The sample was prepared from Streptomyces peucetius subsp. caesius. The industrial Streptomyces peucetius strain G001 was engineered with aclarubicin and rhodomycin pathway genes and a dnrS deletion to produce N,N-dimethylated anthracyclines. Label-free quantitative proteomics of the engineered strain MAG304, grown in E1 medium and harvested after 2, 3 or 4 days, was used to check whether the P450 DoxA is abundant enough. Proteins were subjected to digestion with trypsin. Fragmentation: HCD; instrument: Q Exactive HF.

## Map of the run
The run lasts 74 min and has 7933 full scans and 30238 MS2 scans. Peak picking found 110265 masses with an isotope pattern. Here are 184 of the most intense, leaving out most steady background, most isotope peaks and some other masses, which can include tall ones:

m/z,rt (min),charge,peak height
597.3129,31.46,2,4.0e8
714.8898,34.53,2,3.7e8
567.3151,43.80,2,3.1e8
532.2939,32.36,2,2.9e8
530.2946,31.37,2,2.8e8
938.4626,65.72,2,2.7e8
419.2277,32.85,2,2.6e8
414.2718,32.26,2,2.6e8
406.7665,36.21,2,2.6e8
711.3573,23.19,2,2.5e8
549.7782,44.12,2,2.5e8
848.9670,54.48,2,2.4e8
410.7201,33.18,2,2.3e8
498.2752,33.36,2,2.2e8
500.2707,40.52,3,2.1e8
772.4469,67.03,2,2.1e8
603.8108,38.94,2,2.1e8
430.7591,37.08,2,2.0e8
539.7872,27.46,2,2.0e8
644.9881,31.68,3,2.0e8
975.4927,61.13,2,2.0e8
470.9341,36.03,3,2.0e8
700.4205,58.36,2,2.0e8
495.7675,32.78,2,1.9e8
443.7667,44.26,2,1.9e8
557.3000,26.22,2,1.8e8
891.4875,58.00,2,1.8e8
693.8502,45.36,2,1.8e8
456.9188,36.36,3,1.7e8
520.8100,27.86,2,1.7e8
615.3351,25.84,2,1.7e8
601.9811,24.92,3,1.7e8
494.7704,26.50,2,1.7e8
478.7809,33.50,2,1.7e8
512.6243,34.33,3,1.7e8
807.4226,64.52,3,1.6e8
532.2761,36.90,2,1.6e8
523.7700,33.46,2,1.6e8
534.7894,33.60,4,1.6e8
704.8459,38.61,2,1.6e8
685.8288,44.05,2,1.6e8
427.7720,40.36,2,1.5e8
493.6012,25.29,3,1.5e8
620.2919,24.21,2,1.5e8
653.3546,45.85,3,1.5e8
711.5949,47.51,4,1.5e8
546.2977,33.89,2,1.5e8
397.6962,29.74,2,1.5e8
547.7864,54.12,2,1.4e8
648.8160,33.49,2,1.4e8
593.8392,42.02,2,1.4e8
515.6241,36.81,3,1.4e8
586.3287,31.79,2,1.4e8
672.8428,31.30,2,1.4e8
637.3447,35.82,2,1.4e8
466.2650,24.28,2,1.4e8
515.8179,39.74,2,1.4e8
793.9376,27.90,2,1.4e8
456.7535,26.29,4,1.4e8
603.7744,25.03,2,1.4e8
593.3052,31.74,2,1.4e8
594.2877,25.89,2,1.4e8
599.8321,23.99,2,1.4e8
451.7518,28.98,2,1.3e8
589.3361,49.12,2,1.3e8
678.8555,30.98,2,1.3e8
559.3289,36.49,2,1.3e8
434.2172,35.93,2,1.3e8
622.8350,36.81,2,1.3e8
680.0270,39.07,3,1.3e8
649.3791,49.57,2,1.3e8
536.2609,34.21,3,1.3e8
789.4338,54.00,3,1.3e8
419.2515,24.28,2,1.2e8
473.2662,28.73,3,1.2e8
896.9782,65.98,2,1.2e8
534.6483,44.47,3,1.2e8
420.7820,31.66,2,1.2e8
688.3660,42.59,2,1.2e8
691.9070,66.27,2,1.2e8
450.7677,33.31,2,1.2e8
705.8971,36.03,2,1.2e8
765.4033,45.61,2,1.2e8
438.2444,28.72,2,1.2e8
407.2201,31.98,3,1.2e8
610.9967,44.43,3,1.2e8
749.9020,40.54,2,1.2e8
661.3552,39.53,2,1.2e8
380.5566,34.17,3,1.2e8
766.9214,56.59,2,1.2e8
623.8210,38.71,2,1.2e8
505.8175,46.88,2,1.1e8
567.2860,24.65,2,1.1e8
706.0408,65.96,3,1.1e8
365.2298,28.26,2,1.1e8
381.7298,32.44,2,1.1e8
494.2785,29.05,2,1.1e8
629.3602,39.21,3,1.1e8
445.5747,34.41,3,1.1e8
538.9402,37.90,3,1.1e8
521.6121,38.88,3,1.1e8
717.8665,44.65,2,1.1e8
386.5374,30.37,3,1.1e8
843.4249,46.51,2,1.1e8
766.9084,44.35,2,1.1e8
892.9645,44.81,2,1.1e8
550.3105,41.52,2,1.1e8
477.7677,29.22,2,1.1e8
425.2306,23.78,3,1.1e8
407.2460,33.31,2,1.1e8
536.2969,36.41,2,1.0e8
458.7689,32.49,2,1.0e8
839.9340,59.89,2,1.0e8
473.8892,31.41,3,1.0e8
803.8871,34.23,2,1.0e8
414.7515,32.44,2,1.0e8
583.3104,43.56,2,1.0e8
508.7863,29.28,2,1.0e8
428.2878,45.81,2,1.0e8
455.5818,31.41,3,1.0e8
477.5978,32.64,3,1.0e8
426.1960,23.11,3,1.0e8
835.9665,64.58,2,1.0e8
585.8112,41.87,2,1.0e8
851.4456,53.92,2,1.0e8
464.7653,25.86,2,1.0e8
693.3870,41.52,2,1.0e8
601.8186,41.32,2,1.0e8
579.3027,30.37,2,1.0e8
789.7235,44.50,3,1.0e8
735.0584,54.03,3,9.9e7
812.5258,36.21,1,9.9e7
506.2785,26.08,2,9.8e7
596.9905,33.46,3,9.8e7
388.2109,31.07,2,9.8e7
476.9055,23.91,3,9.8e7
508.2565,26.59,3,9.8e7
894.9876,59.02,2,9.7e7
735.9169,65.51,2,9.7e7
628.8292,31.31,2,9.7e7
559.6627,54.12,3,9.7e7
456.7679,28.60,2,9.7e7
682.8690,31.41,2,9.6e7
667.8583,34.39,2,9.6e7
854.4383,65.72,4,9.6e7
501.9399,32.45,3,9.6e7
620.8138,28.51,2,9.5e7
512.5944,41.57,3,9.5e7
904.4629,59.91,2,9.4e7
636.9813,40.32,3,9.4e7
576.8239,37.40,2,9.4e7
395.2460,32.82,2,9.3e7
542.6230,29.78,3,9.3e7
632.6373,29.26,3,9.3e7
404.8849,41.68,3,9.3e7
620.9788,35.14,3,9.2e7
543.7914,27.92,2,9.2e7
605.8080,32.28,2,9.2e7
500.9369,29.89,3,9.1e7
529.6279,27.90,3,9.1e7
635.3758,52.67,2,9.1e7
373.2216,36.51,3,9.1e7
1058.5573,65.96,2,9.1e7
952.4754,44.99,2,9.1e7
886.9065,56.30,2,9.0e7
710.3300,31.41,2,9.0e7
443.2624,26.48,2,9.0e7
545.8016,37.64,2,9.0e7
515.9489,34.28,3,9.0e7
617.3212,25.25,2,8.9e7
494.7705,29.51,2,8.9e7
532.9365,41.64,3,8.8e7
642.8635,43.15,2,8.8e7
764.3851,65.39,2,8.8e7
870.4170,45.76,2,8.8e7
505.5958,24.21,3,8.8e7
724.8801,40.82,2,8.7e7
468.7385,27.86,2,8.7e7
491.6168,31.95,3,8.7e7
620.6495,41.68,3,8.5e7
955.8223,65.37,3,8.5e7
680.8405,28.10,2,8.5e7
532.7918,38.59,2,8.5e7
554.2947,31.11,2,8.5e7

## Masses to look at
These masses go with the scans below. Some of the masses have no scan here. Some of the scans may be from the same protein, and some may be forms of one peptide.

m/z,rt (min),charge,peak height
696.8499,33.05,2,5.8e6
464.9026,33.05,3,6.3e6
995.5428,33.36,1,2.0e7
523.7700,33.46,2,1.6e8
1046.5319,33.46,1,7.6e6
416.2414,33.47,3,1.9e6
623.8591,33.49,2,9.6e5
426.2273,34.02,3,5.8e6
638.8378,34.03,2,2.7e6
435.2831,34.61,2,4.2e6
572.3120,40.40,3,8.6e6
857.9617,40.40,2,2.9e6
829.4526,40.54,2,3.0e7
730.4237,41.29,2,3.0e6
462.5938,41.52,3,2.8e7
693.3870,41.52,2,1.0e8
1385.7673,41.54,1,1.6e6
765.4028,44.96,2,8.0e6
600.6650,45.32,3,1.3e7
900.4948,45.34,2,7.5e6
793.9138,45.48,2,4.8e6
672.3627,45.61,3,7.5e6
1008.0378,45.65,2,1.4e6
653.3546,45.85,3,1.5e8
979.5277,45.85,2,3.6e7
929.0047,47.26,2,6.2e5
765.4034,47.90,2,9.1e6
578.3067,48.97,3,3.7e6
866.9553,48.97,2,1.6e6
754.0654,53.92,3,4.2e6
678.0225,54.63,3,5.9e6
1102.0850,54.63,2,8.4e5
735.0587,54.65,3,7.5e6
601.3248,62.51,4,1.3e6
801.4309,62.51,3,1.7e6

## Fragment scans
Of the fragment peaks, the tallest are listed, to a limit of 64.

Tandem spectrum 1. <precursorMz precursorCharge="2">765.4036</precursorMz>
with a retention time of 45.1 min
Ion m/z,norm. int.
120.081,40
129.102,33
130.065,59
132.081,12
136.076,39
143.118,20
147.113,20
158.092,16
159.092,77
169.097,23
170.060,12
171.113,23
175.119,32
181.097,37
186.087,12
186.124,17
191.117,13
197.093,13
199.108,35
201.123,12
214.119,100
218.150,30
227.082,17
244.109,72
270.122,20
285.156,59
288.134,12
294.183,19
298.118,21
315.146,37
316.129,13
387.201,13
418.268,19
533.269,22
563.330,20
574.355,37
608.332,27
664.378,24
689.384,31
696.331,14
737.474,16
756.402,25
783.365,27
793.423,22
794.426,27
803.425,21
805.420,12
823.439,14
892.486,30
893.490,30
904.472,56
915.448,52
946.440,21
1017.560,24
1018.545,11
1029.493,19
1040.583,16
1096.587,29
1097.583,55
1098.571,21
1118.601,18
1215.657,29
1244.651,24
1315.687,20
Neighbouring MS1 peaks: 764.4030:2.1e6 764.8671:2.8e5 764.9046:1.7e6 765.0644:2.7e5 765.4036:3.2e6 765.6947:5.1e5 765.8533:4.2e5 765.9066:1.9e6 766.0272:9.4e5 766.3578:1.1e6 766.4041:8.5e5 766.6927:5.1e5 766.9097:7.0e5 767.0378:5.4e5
Interpreted peaks: y1 +K 147.113 | y2 +A 218.150 | y4 +SI 418.268 | y6 +GV 574.355 | y7 +D 689.384 | y8 +N 803.425 | y9 +T 904.472 | y10 +I 1017.560 | y11 +T 1118.601 | y12 +P 1215.657 | y12++ 608.332 | b2 +WG 244.109 | b3 +A 315.146 | y1-H2O 129.102 | y2-NH3 201.123 | precursor-H2O++ 756.402 | immonium W 159.092
ID: WGAPTITNDGVSIAK
Confidence: 99%
Source protein: Chaperonin GroEL (groL, A0ABY6I7C9)

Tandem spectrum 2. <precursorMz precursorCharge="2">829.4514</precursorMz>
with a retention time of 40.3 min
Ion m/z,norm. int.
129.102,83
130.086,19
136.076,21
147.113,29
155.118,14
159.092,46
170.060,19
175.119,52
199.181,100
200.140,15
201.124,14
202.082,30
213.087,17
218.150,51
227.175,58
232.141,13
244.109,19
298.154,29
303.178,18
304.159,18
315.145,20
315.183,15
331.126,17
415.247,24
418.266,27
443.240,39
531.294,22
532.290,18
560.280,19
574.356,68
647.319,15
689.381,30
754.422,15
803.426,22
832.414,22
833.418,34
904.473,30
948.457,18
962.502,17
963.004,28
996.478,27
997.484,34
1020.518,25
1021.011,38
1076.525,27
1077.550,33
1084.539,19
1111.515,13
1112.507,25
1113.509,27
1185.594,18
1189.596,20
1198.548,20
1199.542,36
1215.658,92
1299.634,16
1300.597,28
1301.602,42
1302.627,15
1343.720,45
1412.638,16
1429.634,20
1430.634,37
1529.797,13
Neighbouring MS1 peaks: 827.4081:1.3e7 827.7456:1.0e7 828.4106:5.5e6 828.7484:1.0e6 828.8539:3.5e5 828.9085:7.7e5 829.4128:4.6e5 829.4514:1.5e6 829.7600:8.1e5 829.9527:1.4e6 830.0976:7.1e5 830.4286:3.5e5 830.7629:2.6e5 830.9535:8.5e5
Against scan 1, this peptide measures about 128.10 Da heavier. The peaks in common include that scan's y1, y2, y4, y6, y7, y8, y9 and y12. Shifted by that mass: that scan's b3 to 443.240 (b4 here).
Interpreted peaks: y1 +K 147.113 | y2 +A 218.150 | y4 +SI 418.266 | y6 +GV 574.356 | y7 +D 689.381 | y8 +N 803.426 | y9 +T 904.473 | y12 +PTI 1215.658 | y14 +GA 1343.720 | y15 +W 1529.797 | b2 +KW 315.183 | b4 +GA 443.240 | b7 +PTI 754.422 | b10 +TND 1084.539 | y1-H2O 129.102 | y1-NH3 130.086 | y2-H2O 200.140 | y2-NH3 201.124 | b2-NH3 298.154 | a4 415.247 | int(WGA) 315.145 | int(TND) 331.126 | immonium W 159.092
ID: KWGAPTITNDGVSIAK
Confidence: 99%
Source protein: Chaperonin GroEL (groL, A0ABY6I7C9)
Looks chimeric with: LRQEATEQGTAIIQEMKAEGQR, charge 3, m/z 829.76; its peaks: y1 175.119 | y2 303.178 | y5 560.280 | y8 948.457 | b11 1185.594 | y10 1189.596

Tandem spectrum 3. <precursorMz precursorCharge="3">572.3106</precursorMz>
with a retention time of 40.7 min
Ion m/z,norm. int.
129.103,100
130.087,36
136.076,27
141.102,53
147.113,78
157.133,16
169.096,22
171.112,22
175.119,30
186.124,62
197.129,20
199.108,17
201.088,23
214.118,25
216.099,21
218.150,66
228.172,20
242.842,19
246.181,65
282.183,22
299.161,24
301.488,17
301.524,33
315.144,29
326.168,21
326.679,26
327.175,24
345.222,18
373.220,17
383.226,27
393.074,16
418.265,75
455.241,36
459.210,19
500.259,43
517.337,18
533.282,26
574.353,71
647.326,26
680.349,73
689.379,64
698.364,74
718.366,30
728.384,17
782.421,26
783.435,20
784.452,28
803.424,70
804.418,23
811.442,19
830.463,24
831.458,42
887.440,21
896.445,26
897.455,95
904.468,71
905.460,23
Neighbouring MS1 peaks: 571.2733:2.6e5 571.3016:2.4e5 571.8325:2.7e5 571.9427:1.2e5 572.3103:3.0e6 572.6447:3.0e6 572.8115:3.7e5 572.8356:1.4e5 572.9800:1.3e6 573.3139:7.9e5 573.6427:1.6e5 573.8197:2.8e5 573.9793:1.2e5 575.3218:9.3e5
Compared with scan 2, the neutral mass is about 57.02 Da heavier. Recurring here: scan 2's y1, y2, y4, y6, y7, y8 and y9. Shifted by that mass: that scan's b4 to 500.259, b7 to 811.442.
Interpreted peaks: y1 +K 147.113 | y2 +A 218.150 | y4 +SI 418.265 | y5 +V 517.337 | y6 +G 574.353 | y7 +D 689.379 | y8 +N 803.424 | y9 +T 904.468 | b1 +[Carbamidomethyl]-K 186.124 | b4 +WGA 500.259 | b5++ +P 299.161 | b6 +T 698.364 | b7 +I 811.442 | y1-H2O 129.103 | y1-NH3 130.087 | y9-NH3 887.440 | b6-H2O 680.349 | int(AP-CO) 141.102 | int(AP) 169.096 | int(PT-CO) 171.112 | int(PT) 199.108 | int(TN) 216.099 | int(WGA) 315.144 | int(APTI) 383.226
ID: [Carbamidomethyl]-KWGAPTITNDGVSIAK
Confidence: 80%
Other contenders: K[Carbamidomethyl]WGAPTITNDGVSIAK 10%
These differ only in where the modification sits.
Source protein: Chaperonin GroEL (groL, A0ABY6I7C9)

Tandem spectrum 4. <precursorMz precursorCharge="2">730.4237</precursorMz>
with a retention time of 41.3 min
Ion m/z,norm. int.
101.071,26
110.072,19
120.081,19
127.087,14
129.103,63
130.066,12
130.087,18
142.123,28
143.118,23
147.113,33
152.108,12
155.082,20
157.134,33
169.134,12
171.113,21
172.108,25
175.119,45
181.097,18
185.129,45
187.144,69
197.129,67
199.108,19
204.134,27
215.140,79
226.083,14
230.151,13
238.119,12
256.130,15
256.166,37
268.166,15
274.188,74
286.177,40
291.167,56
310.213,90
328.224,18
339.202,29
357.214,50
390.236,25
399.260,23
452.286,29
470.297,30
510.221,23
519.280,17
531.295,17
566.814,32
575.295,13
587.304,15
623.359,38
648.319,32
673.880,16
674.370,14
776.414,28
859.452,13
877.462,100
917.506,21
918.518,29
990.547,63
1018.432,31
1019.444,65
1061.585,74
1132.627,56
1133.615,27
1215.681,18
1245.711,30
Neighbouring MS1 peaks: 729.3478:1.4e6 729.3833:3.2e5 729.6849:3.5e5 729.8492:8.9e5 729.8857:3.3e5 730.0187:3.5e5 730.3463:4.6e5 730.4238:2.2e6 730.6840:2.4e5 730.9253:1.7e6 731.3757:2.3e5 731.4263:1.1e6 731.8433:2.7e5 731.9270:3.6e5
Interpreted peaks: y1 +K 147.113 | y2 +G 204.134 | y3 +S 291.167 | y4 +V 390.236 | y5 +E 519.280 | y6 +E 648.319 | y7 +K 776.414 | y8 +T 877.462 | y9 +I 990.547 | y10 +A 1061.585 | y10++ 531.295 | y11 +A 1132.627 | y11++ 566.814 | y12 +L 1245.711 | y12++ 623.359 | y13++ +T 673.880 | b2 +LT 215.140 | b3 +L 328.224 | b4 +A 399.260 | b5 +A 470.297 | y1-H2O 129.103 | y1-NH3 130.087 | y8-H2O 859.452 | b2-H2O 197.129 | b3-H2O 310.213 | b5-H2O 452.286 | a2 187.144 | int(LA-CO) 157.134 | int(LA) 185.129 | int(TK) 230.151 | int(LAA) 256.166 | int(TLA-H2O) 268.166 | int(TLA) 286.177 | int(TLAA) 357.214
ID: LTLAAITKEEVSGK
Confidence: 99%

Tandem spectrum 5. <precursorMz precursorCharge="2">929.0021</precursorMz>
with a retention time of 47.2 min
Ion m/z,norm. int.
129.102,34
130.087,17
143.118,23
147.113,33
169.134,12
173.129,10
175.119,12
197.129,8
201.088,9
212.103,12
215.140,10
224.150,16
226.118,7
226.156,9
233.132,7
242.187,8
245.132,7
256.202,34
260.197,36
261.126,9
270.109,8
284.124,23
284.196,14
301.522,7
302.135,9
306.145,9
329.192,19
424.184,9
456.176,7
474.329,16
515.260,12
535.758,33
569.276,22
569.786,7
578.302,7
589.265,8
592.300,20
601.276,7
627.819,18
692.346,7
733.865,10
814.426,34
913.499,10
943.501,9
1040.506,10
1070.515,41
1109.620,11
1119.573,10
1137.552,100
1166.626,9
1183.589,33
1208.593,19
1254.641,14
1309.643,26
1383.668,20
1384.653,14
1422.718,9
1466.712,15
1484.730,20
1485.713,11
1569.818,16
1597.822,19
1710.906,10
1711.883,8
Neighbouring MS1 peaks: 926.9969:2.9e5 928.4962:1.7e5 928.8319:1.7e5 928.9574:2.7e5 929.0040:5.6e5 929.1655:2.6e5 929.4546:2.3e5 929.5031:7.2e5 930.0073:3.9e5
Interpreted peaks: y1 +K 147.113 | y2 +I 260.197 | y4 +TI 474.329 | b2 +[Carbamidomethyl]-II 284.196 | b8 1070.515 | b8++ 535.758 | b9 +I 1183.589 | b9++ 592.300 | b10 +A 1254.641 | b10++ 627.819 | b11 +E 1383.668 | b11++ 692.346 | b12 +T 1484.730 | b13 +I 1597.822 | b14 +I 1710.906 | y1-H2O 129.102 | y1-NH3 130.087 | y2-H2O 242.187 | b12-H2O 1466.712 | b12-H2O++ 733.865 | a1 143.118 | a2 256.202 | a13 1569.818 | int(TI-H2O) 197.129 | int(AE) 201.088 | int(TI) 215.140 | int(AET-H2O) 284.124 | int(AET) 302.135
ID: [Carbamidomethyl]-IIEDREQEIAETIIK
Confidence: 45%

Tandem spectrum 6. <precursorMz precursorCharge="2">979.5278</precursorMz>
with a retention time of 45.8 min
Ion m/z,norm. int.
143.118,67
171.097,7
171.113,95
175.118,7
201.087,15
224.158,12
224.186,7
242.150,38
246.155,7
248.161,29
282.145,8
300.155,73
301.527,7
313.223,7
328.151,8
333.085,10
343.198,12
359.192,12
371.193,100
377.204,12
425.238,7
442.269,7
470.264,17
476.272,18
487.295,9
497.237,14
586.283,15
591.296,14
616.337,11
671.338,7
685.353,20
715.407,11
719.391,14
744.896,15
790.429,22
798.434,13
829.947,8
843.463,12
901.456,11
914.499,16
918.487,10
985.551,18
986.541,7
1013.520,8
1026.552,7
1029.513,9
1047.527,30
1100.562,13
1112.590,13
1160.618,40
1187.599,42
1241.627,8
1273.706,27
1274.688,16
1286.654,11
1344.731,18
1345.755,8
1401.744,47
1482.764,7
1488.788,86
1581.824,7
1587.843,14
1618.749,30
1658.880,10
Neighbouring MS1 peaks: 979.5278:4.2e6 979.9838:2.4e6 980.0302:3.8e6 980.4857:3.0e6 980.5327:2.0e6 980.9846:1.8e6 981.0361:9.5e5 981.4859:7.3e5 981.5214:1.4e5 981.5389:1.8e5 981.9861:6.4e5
Interpreted peaks: y2 +TK 248.161 | y3 +E 377.204 | y4 +V 476.272 | y5 +D 591.296 | y6 +K 719.391 | y7 +A 790.429 | y8 +Q 918.487 | y9 +E 1047.527 | y10 +L 1160.618 | y11 +L 1273.706 | y12 +A 1344.731 | y13 +G 1401.744 | y14 +S 1488.788 | y14++ 744.896 | y15 +V 1587.843 | y16 +A 1658.880 | y16++ 829.947 | b2 +AV 171.113 | b3 +E 300.155 | b4 +A 371.193 | b5 +V 470.264 | b8 +SGA 685.353 | b9 +L 798.434 | b15 1482.764 | b16 +V 1581.824 | y3-H2O 359.192 | y8-NH3 901.456 | y9-H2O 1029.513 | b3-H2O 282.145 | a2 143.118 | a4 343.198 | a5 442.269 | int(EA) 201.087 | int(GAL) 242.150
ID: AVEAVSGALLEQAKDVETK
Confidence: 99%
Source protein: Chaperonin GroEL (groL, A0ABY6I7C9)

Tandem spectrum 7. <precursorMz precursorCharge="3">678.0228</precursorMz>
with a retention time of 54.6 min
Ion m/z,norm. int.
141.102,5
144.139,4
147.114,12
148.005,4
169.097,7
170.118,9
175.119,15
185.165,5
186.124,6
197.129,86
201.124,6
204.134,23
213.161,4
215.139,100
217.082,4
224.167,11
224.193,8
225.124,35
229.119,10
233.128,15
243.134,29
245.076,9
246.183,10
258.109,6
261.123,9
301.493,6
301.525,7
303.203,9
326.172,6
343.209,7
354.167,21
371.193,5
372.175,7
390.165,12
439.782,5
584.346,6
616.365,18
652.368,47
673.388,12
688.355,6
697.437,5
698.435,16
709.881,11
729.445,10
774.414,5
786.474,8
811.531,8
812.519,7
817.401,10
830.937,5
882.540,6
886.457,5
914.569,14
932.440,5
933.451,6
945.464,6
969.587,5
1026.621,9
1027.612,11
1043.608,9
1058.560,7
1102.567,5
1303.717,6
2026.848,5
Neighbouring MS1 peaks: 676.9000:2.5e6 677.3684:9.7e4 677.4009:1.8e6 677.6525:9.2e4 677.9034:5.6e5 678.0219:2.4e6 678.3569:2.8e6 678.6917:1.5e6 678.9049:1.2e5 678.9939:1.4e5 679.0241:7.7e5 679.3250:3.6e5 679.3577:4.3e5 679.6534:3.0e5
Interpreted peaks: y1 +K[Carbamidomethyl] 204.134 | y2 +V 303.203 | y5 +AEL 616.365 | y6 +G 673.388 | y7 +I 786.474 | y8 +K 914.569 | y9 +E 1043.608 | y11 +PY 1303.717 | y11++ 652.368 | y12++ +D 709.881 | y13++ +E 774.414 | y14++ +L 830.937 | b2 +EI 243.134 | b3 +E 372.175 | y1-H2O 186.124 | y15-H2O++ 886.457 | b2-H2O 225.124 | b3-H2O 354.167 | a2 215.139 | int(LV-CO) 185.165 | int(LV) 213.161 | int(ED-CO) 217.082 | int(PY-CO) 233.128 | int(ED) 245.076 | int(GAE) 258.109 | int(PY) 261.123 | int(IGAE) 371.193 | int(PYE) 390.165
ID: EIELEDPYEKIGAELVK[Carbamidomethyl]
Confidence: 65%
Other contenders: EIELEDPYEKIGAE[Carbamidomethyl]LVK 5%
These differ only in where the modification sits.
Source protein: Chaperonin GroEL (groL, A0ABY6I7C9), if the peptide is right

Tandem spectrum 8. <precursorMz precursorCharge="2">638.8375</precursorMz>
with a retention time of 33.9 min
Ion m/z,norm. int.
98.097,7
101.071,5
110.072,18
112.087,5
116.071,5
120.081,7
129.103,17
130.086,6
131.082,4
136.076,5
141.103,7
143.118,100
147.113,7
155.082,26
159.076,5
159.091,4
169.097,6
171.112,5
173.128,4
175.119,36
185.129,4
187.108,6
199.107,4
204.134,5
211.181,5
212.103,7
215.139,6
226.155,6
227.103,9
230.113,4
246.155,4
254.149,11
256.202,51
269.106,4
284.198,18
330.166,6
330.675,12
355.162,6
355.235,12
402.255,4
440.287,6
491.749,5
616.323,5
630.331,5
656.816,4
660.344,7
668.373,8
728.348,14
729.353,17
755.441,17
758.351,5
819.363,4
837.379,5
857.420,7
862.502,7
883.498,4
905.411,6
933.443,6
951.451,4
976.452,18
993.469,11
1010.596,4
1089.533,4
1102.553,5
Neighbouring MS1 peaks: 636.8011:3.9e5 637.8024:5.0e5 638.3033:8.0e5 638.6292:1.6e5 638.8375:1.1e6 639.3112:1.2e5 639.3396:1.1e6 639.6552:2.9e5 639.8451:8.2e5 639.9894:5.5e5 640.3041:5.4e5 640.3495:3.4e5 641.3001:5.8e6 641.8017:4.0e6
Interpreted peaks: y1 +R 175.119 | y3 +AR 402.255 | y5 +EE 660.344 | y5++ 330.675 | y8 +AFD 993.469 | b1 +[Carbamidomethyl]-I 171.112 | b2 +I 284.198 | b3 +A 355.235 | b9 1102.553 | y6-NH3 758.351 | y7-NH3 905.411 | y8-NH3 976.452 | y9-NH3 1089.533 | a1 143.118 | a2 256.202 | precursor-NH3++ 630.331 | int(IA) 185.129 | immonium R-NH3 112.087 | immonium F 120.081
ID: [Carbamidomethyl]-IIAFDEEARR
Confidence: 85%
Source protein: Chaperonin GroEL (groL, A0ABY6I7C9)

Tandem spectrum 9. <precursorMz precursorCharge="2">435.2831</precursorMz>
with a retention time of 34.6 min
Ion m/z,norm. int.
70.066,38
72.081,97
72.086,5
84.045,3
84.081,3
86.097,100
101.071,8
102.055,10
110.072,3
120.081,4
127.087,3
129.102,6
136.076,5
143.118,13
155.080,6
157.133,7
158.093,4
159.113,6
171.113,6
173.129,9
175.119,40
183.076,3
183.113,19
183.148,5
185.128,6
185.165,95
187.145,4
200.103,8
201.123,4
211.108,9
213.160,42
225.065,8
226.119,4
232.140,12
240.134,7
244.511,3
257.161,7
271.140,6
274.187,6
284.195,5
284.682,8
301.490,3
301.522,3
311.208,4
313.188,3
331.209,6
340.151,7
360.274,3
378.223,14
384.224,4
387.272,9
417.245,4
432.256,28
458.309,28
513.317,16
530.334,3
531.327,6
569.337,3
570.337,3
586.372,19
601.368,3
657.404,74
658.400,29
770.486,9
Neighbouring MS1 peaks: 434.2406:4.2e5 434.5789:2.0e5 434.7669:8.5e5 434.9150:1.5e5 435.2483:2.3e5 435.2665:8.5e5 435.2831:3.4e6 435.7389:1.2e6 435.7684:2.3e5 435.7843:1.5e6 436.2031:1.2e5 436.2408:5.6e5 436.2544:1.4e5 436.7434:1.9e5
Interpreted peaks: y1 +R 175.119 | y2 +V 274.187 | y3 +L 387.272 | y4 +A 458.309 | y5 +Q 586.372 | y6 +A 657.404 | y7 +L 770.486 | b2 +VL 213.160 | b3 +A 284.195 | y1-NH3 158.093 | y2-NH3 257.161 | y5-NH3 569.337 | a2 185.165 | int(LA-CO) 157.133 | int(LA) 185.128 | int(AQ) 200.103 | int(AQA) 271.140 | int(LAQ) 313.188 | int(LAQA) 384.224 | immonium V 72.081 | immonium Q-NH3 84.045 | immonium L/I 86.097 | immonium Q 101.071
ID: VLAQALVR
Confidence: 99%
Source protein: Chaperonin GroEL (groL, A0ABY6I7C9)

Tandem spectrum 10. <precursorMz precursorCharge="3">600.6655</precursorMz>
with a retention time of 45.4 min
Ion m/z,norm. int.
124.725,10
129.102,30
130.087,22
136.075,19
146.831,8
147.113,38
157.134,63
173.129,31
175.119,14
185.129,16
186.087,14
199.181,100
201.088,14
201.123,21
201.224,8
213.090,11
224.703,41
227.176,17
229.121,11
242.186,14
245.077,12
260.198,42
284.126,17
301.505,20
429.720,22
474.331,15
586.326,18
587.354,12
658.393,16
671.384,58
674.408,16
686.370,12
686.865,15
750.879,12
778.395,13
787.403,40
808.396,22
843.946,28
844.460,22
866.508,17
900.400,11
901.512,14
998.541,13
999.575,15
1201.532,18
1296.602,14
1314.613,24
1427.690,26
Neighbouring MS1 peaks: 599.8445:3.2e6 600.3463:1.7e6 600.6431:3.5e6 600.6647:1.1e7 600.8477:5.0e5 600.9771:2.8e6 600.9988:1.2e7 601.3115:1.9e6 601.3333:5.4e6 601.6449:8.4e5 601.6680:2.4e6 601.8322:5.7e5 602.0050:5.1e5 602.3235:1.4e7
Interpreted peaks: y1 +K 147.113 | y2 +I 260.198 | y4 +TI 474.331 | y6 +AE 674.408 | y13++ 787.403 | y14++ +I 843.946 | b2 +II 227.176 | b12 1427.690 | y1-H2O 129.102 | y1-NH3 130.087 | y2-H2O 242.186 | y13-H2O++ 778.395 | a2 199.181
ID: IIEDREQEIAETIIK
Confidence: 99%

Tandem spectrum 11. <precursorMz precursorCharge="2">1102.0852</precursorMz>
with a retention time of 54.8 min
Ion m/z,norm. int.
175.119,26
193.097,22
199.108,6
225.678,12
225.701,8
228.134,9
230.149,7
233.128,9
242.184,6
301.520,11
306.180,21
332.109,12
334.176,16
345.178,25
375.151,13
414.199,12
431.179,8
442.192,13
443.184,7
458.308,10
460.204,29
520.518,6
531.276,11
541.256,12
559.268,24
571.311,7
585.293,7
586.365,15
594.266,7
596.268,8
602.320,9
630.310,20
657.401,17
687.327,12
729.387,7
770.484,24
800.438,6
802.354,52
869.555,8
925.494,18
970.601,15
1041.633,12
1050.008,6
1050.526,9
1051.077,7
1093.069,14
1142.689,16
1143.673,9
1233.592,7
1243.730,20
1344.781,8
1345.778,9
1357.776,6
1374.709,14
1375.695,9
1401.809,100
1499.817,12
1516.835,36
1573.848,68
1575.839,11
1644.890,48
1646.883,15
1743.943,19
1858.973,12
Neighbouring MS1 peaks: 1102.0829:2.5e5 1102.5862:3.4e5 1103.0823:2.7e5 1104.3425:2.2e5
Relative to scan 9, the neutral mass is about 1333.60 Da heavier. Recurring here: scan 9's y1, y4, y5, y6 and y7.
Interpreted peaks: y1 +R 175.119 | y4 +ALV 458.308 | y5 +Q 586.365 | y6 +A 657.401 | y7 +L 770.484 | y8 +V 869.555 | y9 +T 970.601 | y10 +A 1041.633 | y11 +T 1142.689 | y12 +T 1243.730 | y13 +T 1344.781 | y14 +G 1401.809 | y15 +D 1516.835 | y16 +G 1573.848 | y17 +A 1644.890 | y18 +V 1743.943 | y19 +D 1858.973 | b2 +KT 230.149 | b3 +D 345.178 | b4 +D 460.204 | b5 +V 559.268 | b6 +A 630.310 | b7 +G 687.327 | b8 +D 802.354 | y15-NH3 1499.817 | b4-H2O 442.192 | b5-H2O 541.256 | a5 531.276 | precursor-H2O++ 1093.069 | int(VAG) 228.134 | int(TDD) 332.109 | int(DGTT) 375.151 | int(TDDV) 431.179 | y13 M+1 1345.778
ID: KTDDVAGDGTTTATVLAQALVR
Confidence: 99%
Source protein: Chaperonin GroEL (groL, A0ABY6I7C9)

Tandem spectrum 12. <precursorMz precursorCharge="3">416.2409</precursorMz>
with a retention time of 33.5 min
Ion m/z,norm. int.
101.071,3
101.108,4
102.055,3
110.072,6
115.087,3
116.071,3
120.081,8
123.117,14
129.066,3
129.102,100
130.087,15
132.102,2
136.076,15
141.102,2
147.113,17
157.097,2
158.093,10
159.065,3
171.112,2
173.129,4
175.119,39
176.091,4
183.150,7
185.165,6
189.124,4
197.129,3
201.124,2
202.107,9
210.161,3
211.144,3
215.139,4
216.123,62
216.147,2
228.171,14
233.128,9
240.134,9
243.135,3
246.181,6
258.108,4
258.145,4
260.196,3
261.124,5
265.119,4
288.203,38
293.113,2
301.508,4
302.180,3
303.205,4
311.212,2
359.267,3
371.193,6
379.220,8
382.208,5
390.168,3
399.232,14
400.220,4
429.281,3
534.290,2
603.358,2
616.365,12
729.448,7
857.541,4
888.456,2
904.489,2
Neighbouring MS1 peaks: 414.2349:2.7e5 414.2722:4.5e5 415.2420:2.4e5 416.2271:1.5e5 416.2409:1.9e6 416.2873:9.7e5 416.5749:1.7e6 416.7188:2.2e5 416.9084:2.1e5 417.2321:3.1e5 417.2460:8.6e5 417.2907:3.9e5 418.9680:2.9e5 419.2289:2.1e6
Interpreted peaks: y1 +K 147.113 | y2 +V 246.181 | y3 +L 359.267 | y6 +GAE 616.365 | y7 +I 729.448 | y8 +K 857.541 | y8++ 429.281 | b2 +PY 261.124 | b3 +E 390.168 | b8 888.456 | y1-H2O 129.102 | y1-NH3 130.087 | y2-H2O 228.171 | b7-H2O++ 371.193 | a2 233.128 | immonium K 101.108 | immonium E 102.055 | immonium Y 136.076
ID: PYEKIGAELVK
Confidence: 99%
Source protein: Chaperonin GroEL (groL, A0ABY6I7C9)

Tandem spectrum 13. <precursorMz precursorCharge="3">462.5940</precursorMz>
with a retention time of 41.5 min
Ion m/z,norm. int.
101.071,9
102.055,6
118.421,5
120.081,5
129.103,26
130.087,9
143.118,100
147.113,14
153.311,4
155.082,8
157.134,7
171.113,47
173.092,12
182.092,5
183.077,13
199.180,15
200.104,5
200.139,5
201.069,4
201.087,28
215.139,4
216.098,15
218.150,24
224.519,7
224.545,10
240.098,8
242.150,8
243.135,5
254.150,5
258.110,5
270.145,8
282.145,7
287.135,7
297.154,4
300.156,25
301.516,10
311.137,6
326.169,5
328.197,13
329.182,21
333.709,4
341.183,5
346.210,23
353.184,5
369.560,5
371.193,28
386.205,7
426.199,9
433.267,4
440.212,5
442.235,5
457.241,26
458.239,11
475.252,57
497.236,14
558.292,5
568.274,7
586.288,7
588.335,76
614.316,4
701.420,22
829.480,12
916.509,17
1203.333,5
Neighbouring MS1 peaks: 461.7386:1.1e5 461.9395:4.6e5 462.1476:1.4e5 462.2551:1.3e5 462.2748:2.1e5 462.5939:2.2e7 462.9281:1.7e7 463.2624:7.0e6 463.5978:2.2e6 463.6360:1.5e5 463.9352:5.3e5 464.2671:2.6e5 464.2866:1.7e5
Compared with scan 6, the neutral mass is about 572.28 Da lighter. Recurring here: that scan's b2, b3 and b4. Moved by the same mass: scan 6's y6 to 147.113 (y1 here), y7 to 218.150 (y2 here), y8 to 346.210 (y3 here), y9 to 475.252 (y4 here), y10 to 588.335 (y5 here).
Interpreted peaks: y1 +K 147.113 | y2 +A 218.150 | y3 +Q 346.210 | y4 +E 475.252 | y5 +L 588.335 | y6 +L 701.420 | y8 +GA 829.480 | y9 +S 916.509 | b2 +AV 171.113 | b3 +E 300.156 | b4 +A 371.193 | b7 +VSG 614.316 | y1-H2O 129.103 | y1-NH3 130.087 | y2-H2O 200.139 | y3-H2O 328.197 | y3-NH3 329.182 | y4-H2O 457.241 | b3-H2O 282.145 | b4-H2O 353.184 | a2 143.118 | int(EA-CO) 173.092 | int(EA-H2O) 183.077 | int(QA) 200.104 | int(EA) 201.087 | int(LE-CO) 215.139 | int(SGA) 216.098 | int(EQ-H2O) 240.098 | int(GAL) 242.150 | int(LE) 243.135 | int(EQ) 258.110 | immonium Q 101.071 | immonium E 102.055
ID: AVEAVSGALLEQAK
Confidence: 99%
Source protein: Chaperonin GroEL (groL, A0ABY6I7C9)

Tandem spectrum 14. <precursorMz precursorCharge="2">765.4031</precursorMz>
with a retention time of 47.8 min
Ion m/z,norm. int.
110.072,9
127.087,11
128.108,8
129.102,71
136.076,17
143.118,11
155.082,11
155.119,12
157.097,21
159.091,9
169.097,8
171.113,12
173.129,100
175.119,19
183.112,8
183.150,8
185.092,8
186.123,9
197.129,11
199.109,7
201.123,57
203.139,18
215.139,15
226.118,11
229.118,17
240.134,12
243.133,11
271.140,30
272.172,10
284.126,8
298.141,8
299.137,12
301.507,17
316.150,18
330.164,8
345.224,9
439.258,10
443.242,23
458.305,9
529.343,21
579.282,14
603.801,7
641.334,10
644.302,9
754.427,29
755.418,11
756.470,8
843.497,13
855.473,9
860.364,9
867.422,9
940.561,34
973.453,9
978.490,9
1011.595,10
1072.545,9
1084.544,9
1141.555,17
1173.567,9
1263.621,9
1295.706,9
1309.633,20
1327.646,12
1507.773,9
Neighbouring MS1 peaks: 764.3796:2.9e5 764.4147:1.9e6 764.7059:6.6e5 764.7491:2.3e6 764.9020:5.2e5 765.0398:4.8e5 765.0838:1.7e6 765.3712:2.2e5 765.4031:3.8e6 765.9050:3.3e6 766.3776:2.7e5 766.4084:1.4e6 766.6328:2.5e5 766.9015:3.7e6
Relative to scan 2, this peptide measures about 128.10 Da lighter. The peaks in common include scan 2's b4, b7 and b10.
Interpreted peaks: y2 +IA 203.139 | b4 443.242 | b6 +PT 641.334 | b7 +I 754.427 | b8 +T 855.473 | b10 +ND 1084.544 | b11 +G 1141.555 | b13 +VS 1327.646 | b13-H2O 1309.633 | immonium W 159.091
ID: KWGAPTITNDGVSIA
Confidence: 99%
Source protein: Chaperonin GroEL (groL, A0ABY6I7C9)

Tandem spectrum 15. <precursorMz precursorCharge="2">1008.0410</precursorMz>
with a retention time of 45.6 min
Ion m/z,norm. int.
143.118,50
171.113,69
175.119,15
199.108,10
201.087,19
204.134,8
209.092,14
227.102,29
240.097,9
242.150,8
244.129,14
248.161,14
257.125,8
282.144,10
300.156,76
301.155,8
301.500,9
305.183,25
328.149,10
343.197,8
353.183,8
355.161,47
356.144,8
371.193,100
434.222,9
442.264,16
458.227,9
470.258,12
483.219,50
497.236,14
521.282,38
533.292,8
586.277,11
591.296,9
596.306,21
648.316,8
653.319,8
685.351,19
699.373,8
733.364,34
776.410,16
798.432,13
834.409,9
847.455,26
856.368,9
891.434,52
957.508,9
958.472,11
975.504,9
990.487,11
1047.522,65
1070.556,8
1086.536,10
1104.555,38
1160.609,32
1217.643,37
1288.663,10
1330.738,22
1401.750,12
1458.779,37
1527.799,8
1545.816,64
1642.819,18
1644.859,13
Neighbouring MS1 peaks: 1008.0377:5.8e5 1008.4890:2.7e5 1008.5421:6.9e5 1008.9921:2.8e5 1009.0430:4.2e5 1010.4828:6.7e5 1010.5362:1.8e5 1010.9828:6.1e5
Interpreted peaks: y1 +K[Carbamidomethyl] 204.134 | y2 +T 305.183 | y3 +E 434.222 | y4 +V 533.292 | y5 +D 648.316 | y6 +K 776.410 | y7 +A 847.455 | y8 +Q 975.504 | y9 +E 1104.555 | y10 +L 1217.643 | y11 +L 1330.738 | y12 +A 1401.750 | y13 +G 1458.779 | y14 +S 1545.816 | y15 +V 1644.859 | b2 +AV 171.113 | b3 +E 300.156 | b4 +A 371.193 | b5 +V 470.258 | b8 +SGA 685.351 | b9 +L 798.432 | y8-H2O 957.508 | y8-NH3 958.472 | y9-H2O 1086.536 | y14-H2O 1527.799 | b3-H2O 282.144 | b4-H2O 353.183 | b7-H2O 596.306 | a2 143.118 | a4 343.197 | a5 442.264 | int(EA) 201.087 | int(GAL) 242.150 | int(KD) 244.129
ID: AVEAVSGALLEQAKDVETK[Carbamidomethyl]
Confidence: 45%
Other contenders: AVEAVSGALLEQAKDVE[Carbamidomethyl]TK 25%
These differ only in where the modification sits.
Source protein: Chaperonin GroEL (groL, A0ABY6I7C9), if the peptide is right

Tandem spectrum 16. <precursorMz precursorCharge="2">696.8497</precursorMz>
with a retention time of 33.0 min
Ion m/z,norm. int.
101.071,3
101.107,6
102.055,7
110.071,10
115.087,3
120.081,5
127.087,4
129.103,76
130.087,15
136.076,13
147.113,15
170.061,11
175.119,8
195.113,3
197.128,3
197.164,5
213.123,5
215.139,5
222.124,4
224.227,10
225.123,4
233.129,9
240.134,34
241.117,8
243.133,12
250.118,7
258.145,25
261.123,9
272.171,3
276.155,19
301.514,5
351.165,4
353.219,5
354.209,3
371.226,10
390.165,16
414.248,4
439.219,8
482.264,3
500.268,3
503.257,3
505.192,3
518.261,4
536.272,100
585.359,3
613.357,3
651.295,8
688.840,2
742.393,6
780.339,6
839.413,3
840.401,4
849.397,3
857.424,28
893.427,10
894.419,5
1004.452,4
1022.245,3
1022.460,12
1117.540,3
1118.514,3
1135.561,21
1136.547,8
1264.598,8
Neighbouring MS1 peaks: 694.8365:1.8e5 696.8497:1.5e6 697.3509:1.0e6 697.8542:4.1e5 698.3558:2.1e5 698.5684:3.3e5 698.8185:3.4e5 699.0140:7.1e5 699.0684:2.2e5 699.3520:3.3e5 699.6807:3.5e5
Interpreted peaks: y1 +K 147.113 | y2 +E 276.155 | y3 +Y 439.219 | y4 +P 536.272 | y5 +D 651.295 | y6 +E 780.339 | y7 +L 893.427 | y8 +E 1022.460 | y9 +I 1135.561 | y10 +E 1264.598 | b2 +KE 258.145 | b3 +I 371.226 | b4 +E 500.268 | b5 +L 613.357 | b6 +E 742.393 | b7 +D 857.424 | b9 +PY 1117.540 | y1-H2O 129.103 | y1-NH3 130.087 | y4-H2O 518.261 | y8-H2O 1004.452 | y9-NH3 1118.514 | b2-H2O 240.134 | b2-NH3 241.117 | b3-H2O 353.219 | b4-H2O 482.264 | b7-H2O 839.413 | b7-NH3 840.401 | a1 101.107 | a5 585.359 | int(EI-CO) 215.139 | int(EI-H2O) 225.123 | int(PY-CO) 233.129 | int(EI) 243.133 | int(PY) 261.123 | int(PYE) 390.165 | int(EDPY) 505.192 | immonium E 102.055 | immonium Y 136.076
ID: KEIELEDPYEK
Confidence: 99%
Source protein: Chaperonin GroEL (groL, A0ABY6I7C9)

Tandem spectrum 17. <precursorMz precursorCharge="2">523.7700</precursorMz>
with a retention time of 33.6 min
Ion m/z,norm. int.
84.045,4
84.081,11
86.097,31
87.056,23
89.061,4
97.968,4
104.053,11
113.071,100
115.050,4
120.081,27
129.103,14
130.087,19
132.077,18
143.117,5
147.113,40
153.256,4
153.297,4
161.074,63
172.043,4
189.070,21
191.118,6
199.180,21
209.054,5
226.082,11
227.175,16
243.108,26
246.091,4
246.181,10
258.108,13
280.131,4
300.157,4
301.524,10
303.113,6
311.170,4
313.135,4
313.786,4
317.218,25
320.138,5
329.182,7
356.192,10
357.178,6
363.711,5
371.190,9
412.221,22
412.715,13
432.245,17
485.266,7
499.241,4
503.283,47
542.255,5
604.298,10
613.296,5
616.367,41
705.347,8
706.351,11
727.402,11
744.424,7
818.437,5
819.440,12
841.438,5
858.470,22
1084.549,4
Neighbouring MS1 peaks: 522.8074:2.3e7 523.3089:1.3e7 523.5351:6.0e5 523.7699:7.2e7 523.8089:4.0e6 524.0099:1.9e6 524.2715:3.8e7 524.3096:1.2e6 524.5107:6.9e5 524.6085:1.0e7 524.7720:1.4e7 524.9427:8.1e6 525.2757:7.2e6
Interpreted peaks: y1 +K 147.113 | y2 +V 246.181 | y3 +A 317.218 | y4 +D 432.245 | y5 +A 503.283 | y6 +L 616.367 | y7 +Q 744.424 | y8 +N 858.470 | b2 +GM 189.070 | b3 +N 303.113 | y1-H2O 129.103 | y1-NH3 130.087 | y5-H2O 485.266 | y7-NH3 727.402 | y7-H2O++ 363.711 | y8-NH3 841.438 | a2 161.074 | int(NQ) 243.108 | int(MN) 246.091 | int(ADA) 258.108 | int(LAD) 300.157 | int(NQL) 356.192 | int(ADAV) 357.178 | int(LADA) 371.190 | immonium Q-NH3 84.045 | immonium K-NH3 84.081 | immonium L/I 86.097 | immonium N 87.056 | immonium M 104.053
ID: GMNQLADAVK
Confidence: 99%
Source protein: Chaperonin GroEL (groL, A0ABY6I7C9)

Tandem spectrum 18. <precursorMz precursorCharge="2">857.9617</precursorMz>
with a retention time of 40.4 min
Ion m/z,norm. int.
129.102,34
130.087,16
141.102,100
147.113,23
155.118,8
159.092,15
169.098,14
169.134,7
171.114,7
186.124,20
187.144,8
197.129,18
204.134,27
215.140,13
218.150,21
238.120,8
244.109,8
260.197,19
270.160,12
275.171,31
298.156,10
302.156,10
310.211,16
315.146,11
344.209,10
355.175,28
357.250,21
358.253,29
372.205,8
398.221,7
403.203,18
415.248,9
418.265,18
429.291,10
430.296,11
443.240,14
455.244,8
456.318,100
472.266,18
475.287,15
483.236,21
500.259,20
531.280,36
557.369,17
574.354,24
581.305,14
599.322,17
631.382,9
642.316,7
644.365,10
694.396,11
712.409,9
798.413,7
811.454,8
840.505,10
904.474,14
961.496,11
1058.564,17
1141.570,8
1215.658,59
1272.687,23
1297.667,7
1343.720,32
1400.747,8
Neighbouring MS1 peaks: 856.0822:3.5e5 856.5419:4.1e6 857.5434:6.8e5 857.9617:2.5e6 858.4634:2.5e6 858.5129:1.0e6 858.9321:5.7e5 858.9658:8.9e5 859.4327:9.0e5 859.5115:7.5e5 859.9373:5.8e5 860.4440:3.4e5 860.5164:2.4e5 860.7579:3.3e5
Interpreted peaks: y1 +K 147.113 | y2 +A 218.150 | y4 +SI 418.265 | y6 +GV 574.354 | y9 +TND 904.474 | y12 +PTI 1215.658 | y14 +GA 1343.720 | b2 +K[Carbamidomethyl]W 372.205 | b4 +GA 500.259 | b7 +PTI 811.454 | b10 +TND 1141.570 | b12 +GV 1297.667 | y1-H2O 129.102 | y1-NH3 130.087 | y12-H2O++ 599.322 | b2-NH3 355.175 | b4-NH3 483.236 | a2 344.209 | a4 472.266 | int(WGA) 315.146 | immonium W 159.092
ID: K[Carbamidomethyl]WGAPTITNDGVSIAK
Confidence: 50%
Other contenders: [Carbamidomethyl]-KWGAPTITNDGVSIAK 25%
These differ only in where the modification sits.
Source protein: Chaperonin GroEL (groL, A0ABY6I7C9), if the peptide is right

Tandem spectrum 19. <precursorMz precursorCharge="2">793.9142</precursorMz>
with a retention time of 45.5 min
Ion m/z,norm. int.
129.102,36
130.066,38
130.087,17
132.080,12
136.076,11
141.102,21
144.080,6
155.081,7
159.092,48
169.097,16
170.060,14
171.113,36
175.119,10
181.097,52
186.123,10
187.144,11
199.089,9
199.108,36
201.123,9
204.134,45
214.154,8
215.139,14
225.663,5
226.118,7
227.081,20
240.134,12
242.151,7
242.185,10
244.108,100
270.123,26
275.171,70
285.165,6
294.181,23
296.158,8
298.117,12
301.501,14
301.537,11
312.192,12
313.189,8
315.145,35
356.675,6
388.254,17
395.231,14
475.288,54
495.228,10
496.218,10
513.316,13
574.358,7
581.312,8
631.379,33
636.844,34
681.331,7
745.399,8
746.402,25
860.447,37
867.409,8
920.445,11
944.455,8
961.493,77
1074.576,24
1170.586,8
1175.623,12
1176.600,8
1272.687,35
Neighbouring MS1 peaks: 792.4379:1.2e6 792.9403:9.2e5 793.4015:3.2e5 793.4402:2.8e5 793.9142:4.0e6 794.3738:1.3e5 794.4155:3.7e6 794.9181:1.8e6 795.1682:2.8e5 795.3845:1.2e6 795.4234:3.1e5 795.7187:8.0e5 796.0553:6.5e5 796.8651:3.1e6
Interpreted peaks: no assignments
ID: no peptide assigned

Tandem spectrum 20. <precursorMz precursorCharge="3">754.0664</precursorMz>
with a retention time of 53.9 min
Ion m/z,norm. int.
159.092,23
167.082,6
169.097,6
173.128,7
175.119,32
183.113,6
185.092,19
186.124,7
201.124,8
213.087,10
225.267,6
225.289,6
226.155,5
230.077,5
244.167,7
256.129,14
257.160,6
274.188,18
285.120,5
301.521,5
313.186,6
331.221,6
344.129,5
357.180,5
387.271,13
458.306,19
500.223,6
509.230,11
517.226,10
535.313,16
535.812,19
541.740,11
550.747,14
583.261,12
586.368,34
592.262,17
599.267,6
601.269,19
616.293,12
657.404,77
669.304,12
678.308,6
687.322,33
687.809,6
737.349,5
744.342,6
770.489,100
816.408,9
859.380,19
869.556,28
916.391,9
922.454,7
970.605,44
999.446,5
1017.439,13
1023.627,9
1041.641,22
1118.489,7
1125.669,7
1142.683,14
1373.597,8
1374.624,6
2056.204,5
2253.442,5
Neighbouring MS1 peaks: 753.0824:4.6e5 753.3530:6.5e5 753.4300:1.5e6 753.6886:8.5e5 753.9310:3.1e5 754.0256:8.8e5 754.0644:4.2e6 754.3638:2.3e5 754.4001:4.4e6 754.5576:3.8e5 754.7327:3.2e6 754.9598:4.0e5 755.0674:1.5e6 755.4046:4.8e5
Compared with scan 11, the neutral mass is about 57.02 Da heavier. Shared peaks include scan 11's y4, y5, y6, y7, y8, y9, y10 and y11. Moved by the same mass: scan 11's b4 to 517.226, b5 to 616.293, b6 to 687.322, b7 to 744.342, b8 to 859.380.
Interpreted peaks: y1 +R 175.119 | y2 +V 274.188 | y3 +L 387.271 | y4 +A 458.306 | y5 +Q 586.368 | y6 +A 657.404 | y7 +L 770.489 | y8 +V 869.556 | y9 +T 970.605 | y10 +A 1041.641 | y11 +T 1142.683 | b1 +[Carbamidomethyl]-K 186.124 | b4 +TDD 517.226 | b5 +V 616.293 | b6 +A 687.322 | b7 +G 744.342 | b8 +D 859.380 | b9 +G 916.391 | b10 +T 1017.439 | b10++ 509.230 | b11 +T 1118.489 | y2-NH3 257.160 | y10-H2O 1023.627 | y11-NH3 1125.669 | b5-NH3 599.267 | b10-H2O 999.446 | b10-H2O++ 500.223 | b11-H2O++ 550.747 | b12-H2O++ 601.269 | b14-NH3++ 687.809 | b15-NH3++ 737.349 | int(TV-CO) 173.128 | int(TV-H2O) 183.113 | int(TV) 201.124 | int(GDG) 230.077 | int(LAQ) 313.186
ID: [Carbamidomethyl]-KTDDVAGDGTTTATVLAQALVR
Confidence: 80%
Other contenders: K[Carbamidomethyl]TDDVAGDGTTTATVLAQALVR 10%
These differ only in where the modification sits.
Source protein: Chaperonin GroEL (groL, A0ABY6I7C9)

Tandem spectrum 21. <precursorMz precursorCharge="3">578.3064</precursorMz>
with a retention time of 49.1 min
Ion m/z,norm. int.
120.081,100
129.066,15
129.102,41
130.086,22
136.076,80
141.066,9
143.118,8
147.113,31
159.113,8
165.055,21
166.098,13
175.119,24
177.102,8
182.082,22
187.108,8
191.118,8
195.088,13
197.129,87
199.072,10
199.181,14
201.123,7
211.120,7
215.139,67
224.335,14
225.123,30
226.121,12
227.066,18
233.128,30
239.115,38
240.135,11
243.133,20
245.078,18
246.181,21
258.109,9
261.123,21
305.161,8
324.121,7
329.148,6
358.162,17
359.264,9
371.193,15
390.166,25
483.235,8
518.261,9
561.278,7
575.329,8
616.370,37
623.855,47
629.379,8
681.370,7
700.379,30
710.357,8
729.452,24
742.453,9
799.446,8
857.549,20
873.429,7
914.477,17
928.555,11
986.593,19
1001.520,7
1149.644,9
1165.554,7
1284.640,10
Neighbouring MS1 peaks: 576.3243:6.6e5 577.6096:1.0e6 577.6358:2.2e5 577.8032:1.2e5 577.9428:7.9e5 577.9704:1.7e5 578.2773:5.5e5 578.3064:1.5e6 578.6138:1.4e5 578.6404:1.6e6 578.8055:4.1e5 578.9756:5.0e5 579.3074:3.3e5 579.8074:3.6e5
Relative to scan 12, this peptide measures about 486.20 Da heavier. Recurring here: that scan's y1, y2, y3, y6, y7 and y8.
Interpreted peaks: y1 +K 147.113 | y2 +V 246.181 | y3 +L 359.264 | y6 +GAE 616.370 | y7 +I 729.452 | y8 +K 857.549 | y9 +E 986.593 | y10 +Y 1149.644 | y10++ 575.329 | y11++ +P 623.855 | y12++ +D 681.370 | b2 +EL 243.133 | y1-H2O 129.102 | y1-NH3 130.086 | b2-H2O 225.123 | a2 215.139 | int(GAE) 258.109 | int(LED) 358.162 | int(IGAE) 371.193 | int(PYE) 390.166 | int(PYEK) 518.261 | immonium Y 136.076
ID: ELEDPYEKIGAELVK
Confidence: 99%
Source protein: Chaperonin GroEL (groL, A0ABY6I7C9)

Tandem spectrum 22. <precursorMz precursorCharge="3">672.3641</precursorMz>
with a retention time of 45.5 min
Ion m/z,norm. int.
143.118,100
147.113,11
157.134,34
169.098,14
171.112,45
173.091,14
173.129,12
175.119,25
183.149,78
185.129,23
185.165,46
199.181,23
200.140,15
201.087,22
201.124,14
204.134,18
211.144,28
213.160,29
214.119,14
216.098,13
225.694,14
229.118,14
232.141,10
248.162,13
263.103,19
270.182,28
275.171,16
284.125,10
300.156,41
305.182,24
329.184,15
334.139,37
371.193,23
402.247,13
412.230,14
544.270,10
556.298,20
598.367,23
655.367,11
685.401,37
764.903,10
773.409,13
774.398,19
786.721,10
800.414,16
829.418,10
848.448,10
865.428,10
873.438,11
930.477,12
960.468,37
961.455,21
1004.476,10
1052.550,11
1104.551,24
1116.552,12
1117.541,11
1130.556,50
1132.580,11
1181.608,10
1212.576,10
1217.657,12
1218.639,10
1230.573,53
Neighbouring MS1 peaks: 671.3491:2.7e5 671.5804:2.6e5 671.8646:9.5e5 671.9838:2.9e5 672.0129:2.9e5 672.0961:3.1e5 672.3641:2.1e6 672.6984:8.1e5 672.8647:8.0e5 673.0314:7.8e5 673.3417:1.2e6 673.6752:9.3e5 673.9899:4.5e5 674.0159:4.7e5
Interpreted peaks: y1 +K 147.113 | y2 +T 248.162 | y9 1104.551 | y10 +L 1217.657 | y14++ 773.409 | b2 +AV 171.112 | b3 +E 300.156 | b4 +A 371.193 | y9-NH3++ 544.270 | y14-NH3++ 764.903 | a2 143.118 | int(SGA) 216.098 | int(SGAL) 329.184
ID: AVEAVSGALLEQAK[Carbamidomethyl]DVETK
Confidence: 20%
Other contenders: AVEAVSGALLEQAKDVETK[Carbamidomethyl] 10%
These differ only in where the modification sits.
Source protein: Chaperonin GroEL (groL, A0ABY6I7C9), if the peptide is right

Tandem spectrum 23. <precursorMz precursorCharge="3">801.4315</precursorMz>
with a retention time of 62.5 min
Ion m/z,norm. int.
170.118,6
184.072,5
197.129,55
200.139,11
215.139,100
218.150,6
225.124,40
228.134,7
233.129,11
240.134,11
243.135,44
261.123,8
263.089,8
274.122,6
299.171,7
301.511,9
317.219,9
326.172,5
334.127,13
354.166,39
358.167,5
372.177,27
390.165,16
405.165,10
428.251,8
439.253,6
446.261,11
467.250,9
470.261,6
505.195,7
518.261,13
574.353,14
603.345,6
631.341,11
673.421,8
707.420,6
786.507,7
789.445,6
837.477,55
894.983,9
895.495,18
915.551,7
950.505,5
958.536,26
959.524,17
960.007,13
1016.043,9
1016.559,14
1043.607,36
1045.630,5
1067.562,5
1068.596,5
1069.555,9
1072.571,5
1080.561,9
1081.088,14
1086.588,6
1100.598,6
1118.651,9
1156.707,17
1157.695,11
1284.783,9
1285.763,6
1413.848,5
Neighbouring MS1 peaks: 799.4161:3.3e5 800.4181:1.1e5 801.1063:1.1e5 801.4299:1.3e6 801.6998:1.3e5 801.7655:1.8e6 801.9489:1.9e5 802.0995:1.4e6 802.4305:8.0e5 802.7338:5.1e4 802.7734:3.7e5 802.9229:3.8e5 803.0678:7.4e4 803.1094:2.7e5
Against scan 21, the neutral mass is about 669.38 Da heavier. The peaks in common include scan 21's b2. Shifted by that mass, divided by the ion's charge: scan 21's y2 to 915.551 (y8 here), y12++ to 1016.043 (y18++ here).
Interpreted peaks: y2 +AK 218.150 | y3 +V 317.219 | y4 +E 446.261 | y5 +K 574.353 | y6 +V 673.421 | y7 +L 786.507 | y8 +E 915.551 | y10 +GA 1043.607 | y11 +I 1156.707 | y12 +K 1284.783 | y13 +E 1413.848 | y13++ 707.420 | y15++ +PY 837.477 | y16++ +D 894.983 | y17++ +E 959.524 | y18++ +L 1016.043 | y19++ +E 1080.561 | b2 +EI 243.135 | b3 +E 372.177 | y2-H2O 200.139 | y4-H2O 428.251 | y17-H2O++ 950.505 | b2-H2O 225.124 | b3-H2O 354.166 | b4-H2O 467.250 | a2 215.139 | int(PY-CO) 233.129 | int(PY) 261.123 | int(PYE) 390.165 | int(EDPY) 505.195 | int(PYEK) 518.261 | int(PYEKI) 631.341
ID: EIELEDPYEKIGAELVKEVAK
Confidence: 99%
Source protein: Chaperonin GroEL (groL, A0ABY6I7C9)

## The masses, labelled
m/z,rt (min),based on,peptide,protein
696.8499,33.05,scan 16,KEIELEDPYEK,groL
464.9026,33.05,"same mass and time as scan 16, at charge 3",KEIELEDPYEK,groL
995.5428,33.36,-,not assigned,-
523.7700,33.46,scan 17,GMNQLADAVK,groL
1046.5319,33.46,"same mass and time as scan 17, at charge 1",GMNQLADAVK,groL
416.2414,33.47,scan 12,PYEKIGAELVK,groL
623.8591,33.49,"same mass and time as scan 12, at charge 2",PYEKIGAELVK,groL
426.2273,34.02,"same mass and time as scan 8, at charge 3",[Carbamidomethyl]-IIAFDEEARR,groL
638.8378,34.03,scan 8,[Carbamidomethyl]-IIAFDEEARR,groL
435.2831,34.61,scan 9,VLAQALVR,groL
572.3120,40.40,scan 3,[Carbamidomethyl]-KWGAPTITNDGVSIAK (site uncertain),groL
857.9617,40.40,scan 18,K[Carbamidomethyl]WGAPTITNDGVSIAK (only a guess),"groL, if the peptide is right"
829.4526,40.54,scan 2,KWGAPTITNDGVSIAK,groL
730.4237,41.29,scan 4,LTLAAITKEEVSGK,-
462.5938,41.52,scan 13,AVEAVSGALLEQAK,groL
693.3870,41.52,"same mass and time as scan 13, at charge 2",AVEAVSGALLEQAK,groL
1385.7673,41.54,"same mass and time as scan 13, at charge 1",AVEAVSGALLEQAK,groL
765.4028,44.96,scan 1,WGAPTITNDGVSIAK,groL
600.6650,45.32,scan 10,IIEDREQEIAETIIK,-
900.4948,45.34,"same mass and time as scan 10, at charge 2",IIEDREQEIAETIIK,-
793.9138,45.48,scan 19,not assigned,-
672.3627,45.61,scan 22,AVEAVSGALLEQAK[Carbamidomethyl]DVETK (only a guess),"groL, if the peptide is right"
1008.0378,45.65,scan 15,AVEAVSGALLEQAKDVETK[Carbamidomethyl] (only a guess),"groL, if the peptide is right"
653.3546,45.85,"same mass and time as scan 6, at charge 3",AVEAVSGALLEQAKDVETK,groL
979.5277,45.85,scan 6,AVEAVSGALLEQAKDVETK,groL
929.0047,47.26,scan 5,[Carbamidomethyl]-IIEDREQEIAETIIK (only a guess),-
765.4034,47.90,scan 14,KWGAPTITNDGVSIA,groL
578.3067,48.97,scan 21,ELEDPYEKIGAELVK,groL
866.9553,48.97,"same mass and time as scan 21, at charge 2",ELEDPYEKIGAELVK,groL
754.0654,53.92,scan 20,[Carbamidomethyl]-KTDDVAGDGTTTATVLAQALVR (site uncertain),groL
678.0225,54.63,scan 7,EIELEDPYEKIGAELVK[Carbamidomethyl] (uncertain),"groL, if the peptide is right"
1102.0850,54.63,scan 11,KTDDVAGDGTTTATVLAQALVR,groL
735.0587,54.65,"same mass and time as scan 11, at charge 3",KTDDVAGDGTTTATVLAQALVR,groL
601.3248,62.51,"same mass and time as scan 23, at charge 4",EIELEDPYEKIGAELVKEVAK,groL
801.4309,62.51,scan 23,EIELEDPYEKIGAELVKEVAK,groL

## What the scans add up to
- Scans 1, 2, 3, 6, 8, 9, 11, 12, 13, 14, 16, 17, 20, 21 and 23: 13 peptides of Chaperonin GroEL (groL, A0ABY6I7C9). These scans cover residues 4-13, 18-27, 42-100 and 122-140 of its 540 residues. Scans 7, 15, 18 and 22 may belong here too.